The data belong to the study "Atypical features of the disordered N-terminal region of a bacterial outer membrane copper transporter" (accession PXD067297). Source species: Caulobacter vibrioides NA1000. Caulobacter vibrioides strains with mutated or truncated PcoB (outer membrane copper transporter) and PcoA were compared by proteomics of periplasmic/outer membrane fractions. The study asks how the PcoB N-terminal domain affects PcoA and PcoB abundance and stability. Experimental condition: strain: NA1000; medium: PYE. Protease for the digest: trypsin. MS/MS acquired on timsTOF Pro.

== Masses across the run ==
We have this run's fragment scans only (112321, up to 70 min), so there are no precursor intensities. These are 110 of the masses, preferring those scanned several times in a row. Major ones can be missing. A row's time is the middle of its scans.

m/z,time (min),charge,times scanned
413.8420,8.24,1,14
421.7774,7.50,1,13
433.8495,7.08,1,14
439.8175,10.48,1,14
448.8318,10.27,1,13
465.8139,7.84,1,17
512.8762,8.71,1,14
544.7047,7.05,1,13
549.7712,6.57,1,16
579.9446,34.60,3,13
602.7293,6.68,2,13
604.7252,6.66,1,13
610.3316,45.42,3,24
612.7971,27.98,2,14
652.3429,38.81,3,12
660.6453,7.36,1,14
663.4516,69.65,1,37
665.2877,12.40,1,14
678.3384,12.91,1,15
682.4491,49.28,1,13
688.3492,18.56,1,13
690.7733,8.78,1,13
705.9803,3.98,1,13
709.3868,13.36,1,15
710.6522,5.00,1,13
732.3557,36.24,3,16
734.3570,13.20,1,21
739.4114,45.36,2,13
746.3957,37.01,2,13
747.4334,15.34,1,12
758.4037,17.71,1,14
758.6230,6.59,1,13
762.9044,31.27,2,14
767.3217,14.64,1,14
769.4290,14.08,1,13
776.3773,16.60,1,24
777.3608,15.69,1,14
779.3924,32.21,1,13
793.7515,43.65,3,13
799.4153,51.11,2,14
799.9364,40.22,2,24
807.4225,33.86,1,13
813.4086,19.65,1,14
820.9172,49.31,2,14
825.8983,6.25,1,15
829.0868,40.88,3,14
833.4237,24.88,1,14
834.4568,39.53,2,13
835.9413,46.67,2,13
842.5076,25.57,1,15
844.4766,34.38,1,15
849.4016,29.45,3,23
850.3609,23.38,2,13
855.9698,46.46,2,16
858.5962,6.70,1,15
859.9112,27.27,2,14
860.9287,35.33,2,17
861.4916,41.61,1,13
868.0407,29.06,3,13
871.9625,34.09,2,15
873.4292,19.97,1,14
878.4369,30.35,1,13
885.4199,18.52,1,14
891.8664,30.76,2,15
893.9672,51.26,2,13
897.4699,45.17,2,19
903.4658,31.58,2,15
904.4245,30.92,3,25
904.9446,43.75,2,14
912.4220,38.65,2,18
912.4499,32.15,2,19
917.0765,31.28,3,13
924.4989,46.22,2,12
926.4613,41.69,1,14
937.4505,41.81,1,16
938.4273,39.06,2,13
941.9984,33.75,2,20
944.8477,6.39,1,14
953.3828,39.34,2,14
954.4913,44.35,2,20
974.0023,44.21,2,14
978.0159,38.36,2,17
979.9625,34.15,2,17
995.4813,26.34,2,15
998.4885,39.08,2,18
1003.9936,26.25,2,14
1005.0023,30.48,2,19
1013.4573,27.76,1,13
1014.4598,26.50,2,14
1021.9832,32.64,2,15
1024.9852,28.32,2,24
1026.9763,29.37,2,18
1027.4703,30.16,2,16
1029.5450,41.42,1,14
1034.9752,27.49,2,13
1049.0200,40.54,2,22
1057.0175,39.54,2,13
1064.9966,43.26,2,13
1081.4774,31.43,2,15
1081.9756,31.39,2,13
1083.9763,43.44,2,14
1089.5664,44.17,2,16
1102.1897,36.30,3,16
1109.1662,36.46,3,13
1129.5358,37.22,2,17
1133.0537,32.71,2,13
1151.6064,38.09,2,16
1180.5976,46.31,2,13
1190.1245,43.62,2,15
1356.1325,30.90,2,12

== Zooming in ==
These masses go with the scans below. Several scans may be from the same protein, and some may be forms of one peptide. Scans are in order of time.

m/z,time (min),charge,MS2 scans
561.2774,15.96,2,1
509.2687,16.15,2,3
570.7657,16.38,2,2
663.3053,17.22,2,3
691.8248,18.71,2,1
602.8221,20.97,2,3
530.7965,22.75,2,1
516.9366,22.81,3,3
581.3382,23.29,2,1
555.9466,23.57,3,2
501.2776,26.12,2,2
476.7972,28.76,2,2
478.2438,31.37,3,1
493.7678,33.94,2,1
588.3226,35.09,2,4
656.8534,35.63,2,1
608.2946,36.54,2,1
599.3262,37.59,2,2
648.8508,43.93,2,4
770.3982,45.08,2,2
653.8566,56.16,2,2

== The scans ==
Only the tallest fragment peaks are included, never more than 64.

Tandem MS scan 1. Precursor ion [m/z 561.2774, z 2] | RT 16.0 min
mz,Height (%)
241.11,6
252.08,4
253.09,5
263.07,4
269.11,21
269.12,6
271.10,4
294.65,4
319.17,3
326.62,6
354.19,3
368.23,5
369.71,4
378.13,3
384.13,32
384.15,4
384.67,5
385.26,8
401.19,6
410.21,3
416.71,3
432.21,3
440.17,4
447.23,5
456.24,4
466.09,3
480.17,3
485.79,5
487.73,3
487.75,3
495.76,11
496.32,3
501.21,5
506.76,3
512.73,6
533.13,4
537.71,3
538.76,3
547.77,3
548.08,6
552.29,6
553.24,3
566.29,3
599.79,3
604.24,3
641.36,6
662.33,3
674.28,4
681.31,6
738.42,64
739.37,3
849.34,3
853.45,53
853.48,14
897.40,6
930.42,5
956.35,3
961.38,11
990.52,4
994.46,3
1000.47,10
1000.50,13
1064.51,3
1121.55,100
Interpretation: MHDPQQPIR (confidence 98%)
Fragment matches: 241.11 (a2) | 269.11 (b2) | 368.23 (y3-NH3) | 384.13 (b3) | 385.26 (y3) | 495.76 (y8++) | 738.42 (y6) | 853.45 (y7) | 930.42 (b8-NH3) | 990.52 (y8) | 1121.55 (precursor)

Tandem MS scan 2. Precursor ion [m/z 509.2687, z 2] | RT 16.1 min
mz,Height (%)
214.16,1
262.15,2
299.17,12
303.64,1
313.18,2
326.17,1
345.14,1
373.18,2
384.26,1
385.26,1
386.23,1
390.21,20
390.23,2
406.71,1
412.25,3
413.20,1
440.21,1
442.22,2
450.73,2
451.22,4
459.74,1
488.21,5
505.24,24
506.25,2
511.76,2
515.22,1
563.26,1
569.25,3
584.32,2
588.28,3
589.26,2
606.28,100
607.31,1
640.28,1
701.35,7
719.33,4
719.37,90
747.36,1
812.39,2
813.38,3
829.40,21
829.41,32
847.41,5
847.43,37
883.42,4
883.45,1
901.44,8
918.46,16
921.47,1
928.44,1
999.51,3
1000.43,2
Interpretation: VAQLTDQSR (confidence 99%)
Fragment matches: 262.15 (y2) | 299.17 (b3) | 303.64 (y5++) | 373.18 (y3-NH3) | 390.21 (y3) | 412.25 (b4) | 450.73 (y8-H2O++) | 451.22 (y8-NH3++) | 459.74 (y8++) | 488.21 (y4-NH3) | 505.24 (y4) | 588.28 (y5-H2O) | 589.26 (y5-NH3) | 606.28 (y5) | 719.37 (y6) | 829.41 (y7-H2O) | 847.43 (y7) | 901.44 (y8-NH3) | 918.46 (y8)

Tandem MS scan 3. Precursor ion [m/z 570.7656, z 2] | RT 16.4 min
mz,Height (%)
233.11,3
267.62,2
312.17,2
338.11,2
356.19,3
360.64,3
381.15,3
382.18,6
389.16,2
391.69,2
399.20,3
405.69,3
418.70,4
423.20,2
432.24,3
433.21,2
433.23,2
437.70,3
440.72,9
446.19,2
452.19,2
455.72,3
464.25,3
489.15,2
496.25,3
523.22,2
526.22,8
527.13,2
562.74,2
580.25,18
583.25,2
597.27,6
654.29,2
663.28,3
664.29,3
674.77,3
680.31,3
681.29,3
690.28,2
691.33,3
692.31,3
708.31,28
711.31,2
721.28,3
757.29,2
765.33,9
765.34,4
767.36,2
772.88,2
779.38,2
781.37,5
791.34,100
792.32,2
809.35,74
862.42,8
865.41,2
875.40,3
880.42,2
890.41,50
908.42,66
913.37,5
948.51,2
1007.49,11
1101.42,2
Interpretation: GAAHDGAQTVVD (confidence 99%)
Fragment matches: 433.23 (y4) | 446.19 (b10-NH3++) | 452.19 (b5) | 580.25 (b7) | 680.31 (a8) | 708.31 (b8) | 791.34 (b9-H2O) | 792.32 (b9-NH3) | 809.35 (b9) | 880.42 (a10) | 890.41 (b10-H2O) | 908.42 (b10) | 1007.49 (b11)

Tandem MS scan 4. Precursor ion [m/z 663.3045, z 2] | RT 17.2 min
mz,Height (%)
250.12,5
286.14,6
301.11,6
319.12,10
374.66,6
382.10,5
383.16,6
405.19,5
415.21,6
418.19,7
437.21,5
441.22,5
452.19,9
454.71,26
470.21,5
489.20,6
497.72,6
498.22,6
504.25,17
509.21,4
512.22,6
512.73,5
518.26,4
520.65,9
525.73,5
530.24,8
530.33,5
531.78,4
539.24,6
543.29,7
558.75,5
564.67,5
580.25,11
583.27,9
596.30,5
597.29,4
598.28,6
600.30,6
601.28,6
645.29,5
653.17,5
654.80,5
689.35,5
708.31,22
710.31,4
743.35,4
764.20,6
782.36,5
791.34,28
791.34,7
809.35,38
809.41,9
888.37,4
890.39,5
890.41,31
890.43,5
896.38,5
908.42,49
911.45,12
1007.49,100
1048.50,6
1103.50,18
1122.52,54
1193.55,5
Relative to scan 3, this peptide measures about 185.08 Da heavier. Recurring here: that scan's b5, b7, b8, b9, b10 and b11.
Interpretation: GAAHDGAQTVVDAN (confidence 99%)
Fragment matches: 286.14 (int(VDA)) | 301.11 (y3-H2O) | 319.12 (y3) | 418.19 (y4) | 452.19 (b5) | 454.71 (b10++) | 504.25 (b11++) | 509.21 (b6) | 580.25 (b7) | 597.29 (b13++) | 600.30 (y6-H2O) | 601.28 (y6-NH3) | 654.80 (precursor-NH3++) | 708.31 (b8) | 791.34 (b9-H2O) | 809.35 (b9) | 890.41 (b10-H2O) | 908.42 (b10) | 1007.49 (b11) | 1122.52 (b12) | 1193.55 (b13)

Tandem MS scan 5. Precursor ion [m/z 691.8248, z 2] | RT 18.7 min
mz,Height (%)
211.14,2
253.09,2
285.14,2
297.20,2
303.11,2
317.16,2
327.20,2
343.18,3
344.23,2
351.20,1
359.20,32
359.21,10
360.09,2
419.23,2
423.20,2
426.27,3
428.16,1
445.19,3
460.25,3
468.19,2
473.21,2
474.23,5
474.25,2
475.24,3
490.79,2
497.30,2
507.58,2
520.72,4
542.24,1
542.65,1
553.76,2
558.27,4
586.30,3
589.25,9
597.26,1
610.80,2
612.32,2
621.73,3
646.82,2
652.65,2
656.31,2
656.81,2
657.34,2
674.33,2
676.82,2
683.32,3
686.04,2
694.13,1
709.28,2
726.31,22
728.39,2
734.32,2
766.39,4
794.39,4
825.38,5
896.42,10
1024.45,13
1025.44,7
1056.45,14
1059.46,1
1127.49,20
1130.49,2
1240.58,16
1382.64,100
Interpretation: AALAC(cam)AVHDDPSR (confidence 99%)
Fragment matches: 303.11 (int(AC(cam)A)) | 327.20 (b4) | 359.20 (y3) | 423.20 (int(AVHD)) | 474.23 (y4) | 558.27 (b6) | 589.25 (y5) | 656.31 (y12++) | 656.81 (y12++ isotope) | 657.34 (b7) | 683.32 (precursor-NH3++) | 709.28 (y6-NH3) | 726.31 (y6) | 794.39 (b8) | 825.38 (y7) | 896.42 (y8) | 1024.45 (b10) | 1056.45 (y9) | 1127.49 (y10) | 1240.58 (y11) | 1382.64 (precursor)

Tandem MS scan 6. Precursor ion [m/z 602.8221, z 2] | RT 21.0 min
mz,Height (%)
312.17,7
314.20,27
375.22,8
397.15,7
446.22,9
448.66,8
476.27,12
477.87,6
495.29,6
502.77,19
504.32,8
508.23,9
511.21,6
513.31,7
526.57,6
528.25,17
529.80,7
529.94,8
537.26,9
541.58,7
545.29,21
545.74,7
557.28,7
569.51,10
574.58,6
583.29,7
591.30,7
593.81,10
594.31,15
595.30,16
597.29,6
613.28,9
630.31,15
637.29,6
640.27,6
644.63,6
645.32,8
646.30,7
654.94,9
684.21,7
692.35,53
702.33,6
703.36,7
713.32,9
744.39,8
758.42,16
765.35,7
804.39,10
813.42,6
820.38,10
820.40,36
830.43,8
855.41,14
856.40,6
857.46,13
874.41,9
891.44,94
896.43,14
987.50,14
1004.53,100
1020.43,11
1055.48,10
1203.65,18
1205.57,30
Interpretation: TVIAQTDTKVE (confidence 99%)
Fragment matches: 314.20 (b3) | 446.22 (y8++) | 476.27 (y4) | 495.29 (b5-H2O) | 502.77 (y9++) | 513.31 (b5) | 591.30 (y5) | 593.81 (precursor-H2O++) | 594.31 (precursor-NH3++) | 692.35 (y6) | 820.40 (y7) | 830.43 (b8) | 874.41 (y8-NH3) | 891.44 (y8) | 987.50 (y9-NH3) | 1004.53 (y9)

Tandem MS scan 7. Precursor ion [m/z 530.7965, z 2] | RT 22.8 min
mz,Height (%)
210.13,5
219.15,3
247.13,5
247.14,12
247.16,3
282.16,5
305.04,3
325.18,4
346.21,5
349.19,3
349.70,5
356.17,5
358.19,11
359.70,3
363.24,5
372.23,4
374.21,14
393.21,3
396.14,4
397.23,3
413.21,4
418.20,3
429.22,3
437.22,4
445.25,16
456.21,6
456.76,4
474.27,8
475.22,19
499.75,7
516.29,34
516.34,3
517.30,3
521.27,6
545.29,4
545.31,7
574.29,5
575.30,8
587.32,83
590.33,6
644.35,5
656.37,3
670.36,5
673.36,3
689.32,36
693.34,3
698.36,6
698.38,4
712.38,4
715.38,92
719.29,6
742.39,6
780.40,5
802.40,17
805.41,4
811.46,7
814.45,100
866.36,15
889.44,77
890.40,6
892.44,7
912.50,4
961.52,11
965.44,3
Interpretation: VFVQAAAGAAR (confidence 99%)
Fragment matches: 219.15 (a2) | 247.14 (b2) | 346.21 (b3) | 358.19 (y8++) | 374.21 (y4) | 445.25 (y5) | 474.27 (b4) | 516.29 (y6) | 545.31 (b5) | 587.32 (y7) | 670.36 (b7-NH3) | 698.36 (y8-NH3) | 715.38 (y8) | 814.45 (y9) | 961.52 (y10)

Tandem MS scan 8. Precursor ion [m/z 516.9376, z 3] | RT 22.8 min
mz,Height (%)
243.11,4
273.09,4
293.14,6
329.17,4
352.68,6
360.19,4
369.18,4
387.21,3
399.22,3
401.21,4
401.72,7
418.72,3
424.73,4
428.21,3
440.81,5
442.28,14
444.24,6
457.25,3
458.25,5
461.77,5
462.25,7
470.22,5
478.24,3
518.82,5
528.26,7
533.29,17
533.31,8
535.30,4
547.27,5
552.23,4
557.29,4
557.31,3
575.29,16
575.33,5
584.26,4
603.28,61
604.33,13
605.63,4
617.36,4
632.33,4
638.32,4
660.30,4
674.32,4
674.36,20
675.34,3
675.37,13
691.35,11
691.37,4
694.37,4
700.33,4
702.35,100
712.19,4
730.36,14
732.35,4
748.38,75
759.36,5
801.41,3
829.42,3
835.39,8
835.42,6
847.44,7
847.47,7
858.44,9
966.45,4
Interpretation: RSGSASGVVGSAADSLK (confidence 90%)
Fragment matches: 293.14 (b7-H2O++) | 401.21 (b9++) | 444.24 (y4-H2O) | 462.25 (y4) | 528.26 (b6-H2O) | 533.29 (y5) | 575.29 (a7) | 603.28 (b7) | 604.33 (y6) | 674.36 (a8) | 691.35 (y7) | 702.35 (b8) | 730.36 (y8-H2O) | 748.38 (y8) | 801.41 (b9) | 847.44 (y9) | 858.44 (b10)

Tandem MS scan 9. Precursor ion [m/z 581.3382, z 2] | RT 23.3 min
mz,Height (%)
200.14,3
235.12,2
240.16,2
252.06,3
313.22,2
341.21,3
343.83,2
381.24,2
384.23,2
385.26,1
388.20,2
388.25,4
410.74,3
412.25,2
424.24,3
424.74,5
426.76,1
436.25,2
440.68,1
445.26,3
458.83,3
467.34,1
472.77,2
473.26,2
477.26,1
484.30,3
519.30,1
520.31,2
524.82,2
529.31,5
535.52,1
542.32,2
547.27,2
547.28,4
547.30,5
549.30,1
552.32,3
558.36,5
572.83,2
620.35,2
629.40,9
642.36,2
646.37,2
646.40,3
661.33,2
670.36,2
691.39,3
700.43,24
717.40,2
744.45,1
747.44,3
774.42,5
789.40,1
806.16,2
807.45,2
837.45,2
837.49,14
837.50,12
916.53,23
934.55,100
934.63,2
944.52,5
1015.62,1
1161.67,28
Interpretation: NIPHAAGLVAAK (confidence 99%)
Fragment matches: 200.14 (a2) | 235.12 (int(PH)) | 341.21 (int(AGLV)) | 388.25 (y4) | 410.74 (y9-NH3++) | 472.77 (b10++) | 547.30 (int(PHAAGL)) | 558.36 (y6) | 572.83 (precursor-NH3++) | 629.40 (y7) | 661.33 (b7) | 700.43 (y8) | 774.42 (b8) | 837.50 (y9) | 916.53 (a10) | 934.55 (y10) | 944.52 (b10) | 1161.67 (precursor)

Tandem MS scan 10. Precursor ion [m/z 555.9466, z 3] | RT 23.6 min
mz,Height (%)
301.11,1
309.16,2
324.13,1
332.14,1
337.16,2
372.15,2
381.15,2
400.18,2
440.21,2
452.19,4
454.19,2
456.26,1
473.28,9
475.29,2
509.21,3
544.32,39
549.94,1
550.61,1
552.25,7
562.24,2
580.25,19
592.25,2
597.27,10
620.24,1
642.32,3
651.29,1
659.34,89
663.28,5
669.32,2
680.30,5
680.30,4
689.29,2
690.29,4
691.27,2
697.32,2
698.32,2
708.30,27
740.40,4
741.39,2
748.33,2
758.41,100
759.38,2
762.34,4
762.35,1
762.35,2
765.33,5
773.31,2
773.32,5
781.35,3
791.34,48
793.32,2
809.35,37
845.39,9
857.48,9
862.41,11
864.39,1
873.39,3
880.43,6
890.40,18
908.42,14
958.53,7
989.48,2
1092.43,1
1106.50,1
Against scan 4, the neutral mass is about 340.22 Da heavier. The peaks in common include scan 4's b5, b6, b7, b8, b9 and b10. Shifted by that mass: scan 4's y3 to 659.34 (y6 here), y4 to 758.41 (y7 here).
Interpretation: GAAHDGAQTVVDANALR (confidence 99%)
Fragment matches: 301.11 (int(DAN)) | 309.16 (a4) | 324.13 (int(AHD)) | 337.16 (b4) | 381.15 (int(AHDG)) | 400.18 (int(VDAN)) | 452.19 (b5) | 456.26 (y4-NH3) | 473.28 (y4) | 509.21 (b6) | 544.32 (y5) | 549.94 (precursor-H2O+++) | 552.25 (a7) | 562.24 (b7-H2O) | 580.25 (b7) | 642.32 (y6-NH3) | 659.34 (y6) | 680.30 (a8) | 690.29 (b8-H2O) | 708.30 (b8) | 740.40 (y7-H2O) | 741.39 (y7-NH3) | 758.41 (y7) | 781.35 (a9) | 791.34 (b9-H2O) | 809.35 (b9) | 857.48 (y8) | 880.43 (a10) | 890.40 (b10-H2O) | 908.42 (b10) | 958.53 (y9) | 989.48 (b11-H2O)

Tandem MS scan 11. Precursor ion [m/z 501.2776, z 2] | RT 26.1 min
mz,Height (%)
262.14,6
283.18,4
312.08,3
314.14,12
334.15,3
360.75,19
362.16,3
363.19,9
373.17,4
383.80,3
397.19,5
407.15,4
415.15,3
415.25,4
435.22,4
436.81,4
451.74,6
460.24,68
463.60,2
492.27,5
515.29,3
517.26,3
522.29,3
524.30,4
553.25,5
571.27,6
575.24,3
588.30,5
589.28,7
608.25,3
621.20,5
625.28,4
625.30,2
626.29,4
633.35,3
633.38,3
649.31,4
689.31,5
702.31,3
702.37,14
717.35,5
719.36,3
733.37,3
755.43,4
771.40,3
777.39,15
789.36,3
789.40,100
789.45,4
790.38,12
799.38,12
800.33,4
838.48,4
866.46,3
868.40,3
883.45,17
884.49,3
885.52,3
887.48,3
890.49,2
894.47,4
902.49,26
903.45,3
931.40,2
Interpretation: VLSLEPTDK (confidence 99%)
Fragment matches: 314.14 (int(PTD)) | 363.19 (y3) | 451.74 (y8++) | 460.24 (y4) | 492.27 (precursor-H2O++) | 524.30 (b5-H2O) | 571.27 (y5-H2O) | 589.28 (y5) | 702.37 (y6) | 789.40 (y7) | 902.49 (y8)

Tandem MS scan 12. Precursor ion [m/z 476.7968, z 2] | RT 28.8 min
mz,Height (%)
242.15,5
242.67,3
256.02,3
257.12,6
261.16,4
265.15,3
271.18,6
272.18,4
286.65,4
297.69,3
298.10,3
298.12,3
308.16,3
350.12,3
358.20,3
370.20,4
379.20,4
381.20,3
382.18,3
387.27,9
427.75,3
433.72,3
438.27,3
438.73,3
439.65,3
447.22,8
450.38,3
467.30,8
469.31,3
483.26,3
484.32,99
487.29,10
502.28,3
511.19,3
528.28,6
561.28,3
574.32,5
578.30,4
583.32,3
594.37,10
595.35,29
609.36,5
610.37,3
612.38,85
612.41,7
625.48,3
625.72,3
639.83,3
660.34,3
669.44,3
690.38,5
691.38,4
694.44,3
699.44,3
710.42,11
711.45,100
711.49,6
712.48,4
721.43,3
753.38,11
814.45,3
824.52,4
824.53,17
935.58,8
Interpretation: GAIVQPVLR (confidence 99%)
Fragment matches: 242.15 (b3) | 242.67 (y4++) | 271.18 (y2-NH3) | 387.27 (y3) | 467.30 (y4-NH3) | 484.32 (y4) | 595.35 (y5-NH3) | 612.38 (y5) | 711.45 (y6) | 824.53 (y7)

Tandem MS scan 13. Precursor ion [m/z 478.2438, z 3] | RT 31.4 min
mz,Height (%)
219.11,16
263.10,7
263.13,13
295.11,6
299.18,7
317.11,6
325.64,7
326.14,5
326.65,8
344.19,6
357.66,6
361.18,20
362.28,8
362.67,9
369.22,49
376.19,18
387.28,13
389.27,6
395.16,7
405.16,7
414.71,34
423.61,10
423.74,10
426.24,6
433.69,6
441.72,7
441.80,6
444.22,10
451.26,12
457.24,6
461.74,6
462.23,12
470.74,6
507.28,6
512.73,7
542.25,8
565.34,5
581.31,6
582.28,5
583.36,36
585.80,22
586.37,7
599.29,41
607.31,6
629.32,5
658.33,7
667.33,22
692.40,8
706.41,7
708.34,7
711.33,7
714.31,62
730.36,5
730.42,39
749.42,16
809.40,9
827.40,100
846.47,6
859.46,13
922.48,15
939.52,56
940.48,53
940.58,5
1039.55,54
Interpretation: VYMVLIDHTGER (confidence 99%)
Fragment matches: 263.13 (b2) | 295.11 (int(YM)) | 357.66 (y6++) | 361.18 (y3) | 444.22 (y4-H2O) | 461.74 (y8-H2O++) | 462.23 (y4) | 470.74 (y8++) | 585.80 (y10++) | 599.29 (y5) | 658.33 (y11-H2O++) | 667.33 (y11++) | 714.31 (y6) | 809.40 (y7-H2O) | 827.40 (y7) | 922.48 (y8-H2O) | 940.48 (y8) | 1039.55 (y9)

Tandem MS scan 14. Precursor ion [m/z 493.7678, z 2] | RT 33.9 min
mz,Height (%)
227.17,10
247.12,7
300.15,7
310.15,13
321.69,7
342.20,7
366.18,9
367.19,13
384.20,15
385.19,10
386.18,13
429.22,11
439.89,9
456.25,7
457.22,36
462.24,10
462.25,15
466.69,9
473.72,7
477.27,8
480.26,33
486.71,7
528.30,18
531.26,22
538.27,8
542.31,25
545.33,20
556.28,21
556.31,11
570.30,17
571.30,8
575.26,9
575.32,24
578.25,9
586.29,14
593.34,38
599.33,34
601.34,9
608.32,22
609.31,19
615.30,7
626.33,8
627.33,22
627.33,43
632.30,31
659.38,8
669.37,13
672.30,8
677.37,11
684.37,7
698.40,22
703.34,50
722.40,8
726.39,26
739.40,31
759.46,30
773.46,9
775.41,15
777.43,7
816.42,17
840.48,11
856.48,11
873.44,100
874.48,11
Interpretation: LGIATHFVE (confidence 99%)
Fragment matches: 310.15 (int(ATH)) | 384.20 (int(HFV)) | 386.18 (int(THF)) | 457.22 (int(ATHF)) | 531.26 (y4) | 575.32 (b6-H2O) | 593.34 (b6) | 632.30 (y5) | 703.34 (y6) | 722.40 (b7-H2O) | 816.42 (y7) | 873.44 (y8)

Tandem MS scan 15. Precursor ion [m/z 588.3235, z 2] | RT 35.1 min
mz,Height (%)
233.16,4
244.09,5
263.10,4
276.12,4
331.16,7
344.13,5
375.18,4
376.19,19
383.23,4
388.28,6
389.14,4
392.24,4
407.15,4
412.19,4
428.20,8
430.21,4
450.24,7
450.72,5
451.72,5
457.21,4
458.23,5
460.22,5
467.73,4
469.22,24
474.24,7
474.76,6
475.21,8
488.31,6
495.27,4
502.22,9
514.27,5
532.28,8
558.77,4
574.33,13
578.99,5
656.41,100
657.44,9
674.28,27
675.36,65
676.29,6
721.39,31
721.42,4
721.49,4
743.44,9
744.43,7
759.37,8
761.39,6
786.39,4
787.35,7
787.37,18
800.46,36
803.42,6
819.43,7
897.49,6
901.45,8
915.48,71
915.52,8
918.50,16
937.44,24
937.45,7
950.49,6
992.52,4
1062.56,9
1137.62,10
Interpretation: LFDGSPATLVR (confidence 99%)
Fragment matches: 376.19 (b3) | 407.15 (int(FDGS)) | 488.31 (y4) | 656.41 (y6) | 743.44 (y7) | 800.46 (y8) | 897.49 (y9-H2O) | 915.48 (y9) | 1062.56 (y10)

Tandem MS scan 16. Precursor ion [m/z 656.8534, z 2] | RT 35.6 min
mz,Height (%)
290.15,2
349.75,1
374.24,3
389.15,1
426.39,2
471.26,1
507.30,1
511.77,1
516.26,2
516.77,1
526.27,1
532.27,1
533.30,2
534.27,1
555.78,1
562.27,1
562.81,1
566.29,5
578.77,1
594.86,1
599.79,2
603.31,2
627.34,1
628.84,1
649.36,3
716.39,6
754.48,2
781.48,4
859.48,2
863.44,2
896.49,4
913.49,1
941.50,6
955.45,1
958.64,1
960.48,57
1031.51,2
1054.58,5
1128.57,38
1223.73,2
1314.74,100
Interpretation: ALPAPM(ox)LAIEDR (confidence 99%)
Fragment matches: 290.15 (y2) | 516.26 (y9++) | 526.27 (int(PAPM(ox)L)) | 532.27 (y4) | 555.78 (y10-H2O++) | 603.31 (y5) | 716.39 (y6) | 863.44 (y7) | 960.48 (y8) | 1031.51 (y9) | 1128.57 (y10)

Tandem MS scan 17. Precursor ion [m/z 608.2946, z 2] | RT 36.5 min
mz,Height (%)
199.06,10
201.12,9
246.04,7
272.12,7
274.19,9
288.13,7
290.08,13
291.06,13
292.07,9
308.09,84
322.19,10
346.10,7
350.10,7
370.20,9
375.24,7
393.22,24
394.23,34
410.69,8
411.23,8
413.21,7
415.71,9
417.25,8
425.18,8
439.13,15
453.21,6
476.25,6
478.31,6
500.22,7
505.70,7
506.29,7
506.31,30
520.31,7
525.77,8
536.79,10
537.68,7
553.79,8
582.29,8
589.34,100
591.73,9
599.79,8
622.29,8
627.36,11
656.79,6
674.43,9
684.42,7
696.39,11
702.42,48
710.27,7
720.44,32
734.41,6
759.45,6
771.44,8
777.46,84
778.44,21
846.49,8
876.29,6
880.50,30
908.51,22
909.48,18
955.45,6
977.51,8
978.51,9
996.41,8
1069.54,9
Interpretation: ALHALTLGMC(cam)E (confidence 99%)
Fragment matches: 290.08 (y2-H2O) | 308.09 (y2) | 322.19 (b3) | 393.22 (b4) | 439.13 (y3) | 478.31 (a5) | 506.31 (b5) | 525.77 (b10-H2O++) | 589.34 (b6-H2O) | 599.79 (precursor-NH3++) | 702.42 (b7-H2O) | 720.44 (b7) | 759.45 (b8-H2O) | 777.46 (b8) | 908.51 (b9)

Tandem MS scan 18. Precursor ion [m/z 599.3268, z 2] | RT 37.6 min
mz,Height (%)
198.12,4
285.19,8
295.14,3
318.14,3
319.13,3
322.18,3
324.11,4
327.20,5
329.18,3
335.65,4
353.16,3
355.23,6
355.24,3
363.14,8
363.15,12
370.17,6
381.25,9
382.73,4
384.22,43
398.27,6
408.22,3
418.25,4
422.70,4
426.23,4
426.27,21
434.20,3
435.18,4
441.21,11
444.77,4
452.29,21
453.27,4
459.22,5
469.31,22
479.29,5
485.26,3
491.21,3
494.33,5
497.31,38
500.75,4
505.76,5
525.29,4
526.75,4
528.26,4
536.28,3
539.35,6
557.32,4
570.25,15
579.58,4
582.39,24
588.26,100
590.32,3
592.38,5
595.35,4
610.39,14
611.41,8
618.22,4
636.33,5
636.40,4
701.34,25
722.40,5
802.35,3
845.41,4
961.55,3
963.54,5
Interpretation: LAAAGILPGASGAE (confidence 90%)
Fragment matches: 327.20 (b4) | 355.23 (int(AGIL)) | 363.15 (y4) | 381.25 (int(GILP)) | 384.22 (b5) | 441.21 (int(PGASGA)) | 469.31 (a6) | 479.29 (b6-H2O) | 491.21 (y6) | 497.31 (b6) | 570.25 (y7-H2O) | 582.39 (a7) | 588.26 (y7) | 590.32 (precursor-H2O++) | 592.38 (b7-H2O) | 610.39 (b7) | 701.34 (y8) | 961.55 (b12-H2O)

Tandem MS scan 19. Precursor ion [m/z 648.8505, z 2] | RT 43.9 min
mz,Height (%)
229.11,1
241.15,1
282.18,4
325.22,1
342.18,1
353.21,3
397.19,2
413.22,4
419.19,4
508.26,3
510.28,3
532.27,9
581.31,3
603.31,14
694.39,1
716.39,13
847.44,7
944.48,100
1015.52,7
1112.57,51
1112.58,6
Compared with scan 16, the neutral mass is about 16.01 Da lighter. The peaks in common include scan 16's y4, y5 and y6. Moved by the same mass, divided by the ion's charge: scan 16's y7 to 847.44, y8 to 944.48, y9 to 1015.52, y9++ to 508.26, y10 to 1112.58.
Interpretation: ALPAPMLAIEDR (confidence 99%)
Fragment matches: 282.18 (b3) | 325.22 (a4) | 353.21 (b4) | 397.19 (int(PAPM)) | 413.22 (int(APML)) | 419.19 (y3) | 508.26 (y9++) | 532.27 (y4) | 581.31 (b6) | 603.31 (y5) | 694.39 (b7) | 716.39 (y6) | 847.44 (y7) | 944.48 (y8) | 1015.52 (y9) | 1112.58 (y10)

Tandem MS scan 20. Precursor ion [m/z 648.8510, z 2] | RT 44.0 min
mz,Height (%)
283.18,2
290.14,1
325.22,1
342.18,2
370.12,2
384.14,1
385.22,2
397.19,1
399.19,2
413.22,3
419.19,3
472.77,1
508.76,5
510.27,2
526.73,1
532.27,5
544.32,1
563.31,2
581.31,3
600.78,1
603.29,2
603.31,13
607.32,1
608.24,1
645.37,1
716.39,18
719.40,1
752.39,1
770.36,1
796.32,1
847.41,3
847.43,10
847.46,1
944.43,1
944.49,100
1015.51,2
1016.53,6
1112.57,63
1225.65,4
The same precursor as scan 19 and at about the same time. Recurring here: scan 19's y3, y4, y5, y6, y7, y8, y9 and y10.
Interpretation: ALPAPMLAIEDR (confidence 99%)
Fragment matches: 290.14 (y2) | 342.18 (int(PML)) | 397.19 (int(PAPM)) | 413.22 (int(APML)) | 419.19 (y3) | 510.27 (int(PAPML)) | 532.27 (y4) | 563.31 (b6-H2O) | 581.31 (b6) | 603.31 (y5) | 716.39 (y6) | 847.43 (y7) | 944.49 (y8) | 1015.51 (y9) | 1112.57 (y10) | 1225.65 (y11)

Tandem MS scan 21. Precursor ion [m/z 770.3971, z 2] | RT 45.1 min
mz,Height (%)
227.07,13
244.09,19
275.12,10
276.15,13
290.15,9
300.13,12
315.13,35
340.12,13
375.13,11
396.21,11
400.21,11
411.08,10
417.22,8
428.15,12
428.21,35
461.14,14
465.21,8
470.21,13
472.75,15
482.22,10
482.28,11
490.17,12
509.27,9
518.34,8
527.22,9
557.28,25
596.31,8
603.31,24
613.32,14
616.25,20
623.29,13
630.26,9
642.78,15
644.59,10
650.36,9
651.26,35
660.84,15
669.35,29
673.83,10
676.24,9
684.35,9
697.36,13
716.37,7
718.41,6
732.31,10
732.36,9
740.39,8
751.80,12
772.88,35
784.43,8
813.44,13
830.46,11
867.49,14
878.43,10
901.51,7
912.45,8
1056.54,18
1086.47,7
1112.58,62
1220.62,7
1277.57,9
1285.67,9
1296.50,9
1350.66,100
Compared with scan 20, the neutral mass is about 243.09 Da heavier. Recurring here: that scan's y2, y5 and y10.
Interpretation: NEALPAPMLAIEDR (confidence 90%)
Fragment matches: 244.09 (b2) | 290.15 (y2) | 315.13 (b3) | 428.21 (b4) | 472.75 (y8++) | 596.31 (b6) | 603.31 (y5) | 613.32 (y11++) | 1112.58 (y10)

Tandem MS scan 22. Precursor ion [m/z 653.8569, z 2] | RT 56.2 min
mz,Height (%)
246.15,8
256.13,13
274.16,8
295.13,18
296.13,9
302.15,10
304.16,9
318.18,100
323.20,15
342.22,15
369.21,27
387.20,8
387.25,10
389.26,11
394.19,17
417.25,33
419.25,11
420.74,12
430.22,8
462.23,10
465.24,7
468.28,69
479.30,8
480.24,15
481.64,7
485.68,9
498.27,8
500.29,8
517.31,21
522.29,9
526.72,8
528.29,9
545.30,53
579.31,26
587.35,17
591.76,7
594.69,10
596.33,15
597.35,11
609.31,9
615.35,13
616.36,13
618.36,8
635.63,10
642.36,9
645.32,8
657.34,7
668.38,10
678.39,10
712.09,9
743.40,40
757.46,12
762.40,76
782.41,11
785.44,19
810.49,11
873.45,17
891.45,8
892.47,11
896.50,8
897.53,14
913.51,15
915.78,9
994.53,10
Interpretation: GFLVQPGTIVFE (confidence 99%)
Fragment matches: 256.13 (int(PGT)) | 295.13 (y2) | 318.18 (b3) | 369.21 (int(PGTI)) | 394.19 (y3) | 417.25 (b4) | 468.28 (int(PGTIV)) | 517.31 (a5) | 528.29 (b5-NH3) | 545.30 (b5) | 642.36 (b6) | 762.40 (y7) | 782.41 (b8-H2O) | 896.50 (b9-NH3) | 913.51 (b9)

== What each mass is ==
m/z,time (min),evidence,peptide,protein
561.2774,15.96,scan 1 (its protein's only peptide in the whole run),MHDPQQPIR,Ribonuclease BN (A0A0H3CAM7) (rests on one peptide)
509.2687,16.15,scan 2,VAQLTDQSR,PspA/IM30 family regulatory protein (A0A0H3CC43)
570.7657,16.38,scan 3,GAAHDGAQTVVD,PspA/IM30 family regulatory protein (A0A0H3CC43)
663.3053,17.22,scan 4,GAAHDGAQTVVDAN,PspA/IM30 family regulatory protein (A0A0H3CC43)
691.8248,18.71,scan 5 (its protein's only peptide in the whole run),AALAC(cam)AVHDDPSR,Tetratricopeptide repeat family protein (A0A0H3C4K3) (rests on one peptide)
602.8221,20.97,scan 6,TVIAQTDTKVE,PspA/IM30 family regulatory protein (A0A0H3CC43)
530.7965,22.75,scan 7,VFVQAAAGAAR,precorrin-2 dehydrogenase (A0A0H3C2J6)
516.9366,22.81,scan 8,RSGSASGVVGSAADSLK,PspA/IM30 family regulatory protein (A0A0H3CC43)
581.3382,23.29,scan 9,NIPHAAGLVAAK,1-acyl-sn-glycerol-3-phosphate acyltransferase (A0A0H3CA30)
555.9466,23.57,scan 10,GAAHDGAQTVVDANALR,PspA/IM30 family regulatory protein (A0A0H3CC43)
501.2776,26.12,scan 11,VLSLEPTDK,Tetratricopeptide repeat family protein (A0A0H3C996)
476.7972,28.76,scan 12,GAIVQPVLR,Tetratricopeptide repeat family protein (A0A0H3C996)
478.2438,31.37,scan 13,VYMVLIDHTGER,3-hydroxyisobutyryl-CoA hydrolase (A0A0H3C7V7)
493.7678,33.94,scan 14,LGIATHFVE,3-hydroxyisobutyryl-CoA hydrolase (A0A0H3C7V7)
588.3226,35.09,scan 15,LFDGSPATLVR,precorrin-2 dehydrogenase (A0A0H3C2J6)
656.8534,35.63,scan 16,ALPAPM(ox)LAIEDR,PspA/IM30 family regulatory protein (A0A0H3CC43)
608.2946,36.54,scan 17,ALHALTLGMC(cam)E,3-hydroxyisobutyryl-CoA hydrolase (A0A0H3C7V7)
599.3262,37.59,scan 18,LAAAGILPGASGAE,PspA/IM30 family regulatory protein (A0A0H3CC43)
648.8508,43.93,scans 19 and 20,ALPAPMLAIEDR,PspA/IM30 family regulatory protein (A0A0H3CC43)
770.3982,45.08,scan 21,NEALPAPMLAIEDR,PspA/IM30 family regulatory protein (A0A0H3CC43)
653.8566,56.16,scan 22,GFLVQPGTIVFE,1-acyl-sn-glycerol-3-phosphate acyltransferase (A0A0H3CA30)

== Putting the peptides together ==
- Scans 2, 3, 4, 6, 8, 10, 16, 18, 19, 20 and 21: 9 peptides of PspA/IM30 family regulatory protein (CCNA_02447, A0A0H3CC43). These scans cover residues 13-29, 63-71, 122-132, 157-173, 205-218 and 229-242 of its 252 residues.
- Scans 7 and 15: 2 peptides of precorrin-2 dehydrogenase (CCNA_00024, A0A0H3C2J6). These scans cover residues 30-40 and 66-76 of its 296 residues.
- Scans 9 and 22: 2 peptides of 1-acyl-sn-glycerol-3-phosphate acyltransferase (CCNA_02302, A0A0H3CA30). These scans cover residues 65-76 and 191-202 of its 236 residues.
- Scans 11 and 12: 2 peptides of Tetratricopeptide repeat family protein (CCNA_01396, A0A0H3C996). These scans cover residues 165-173 and 541-549 of its 576 residues.
- Scans 13, 14 and 17: 3 peptides of 3-hydroxyisobutyryl-CoA hydrolase (CCNA_01414, A0A0H3C7V7). These scans cover residues 25-35, 50-61 and 179-187 of its 350 residues.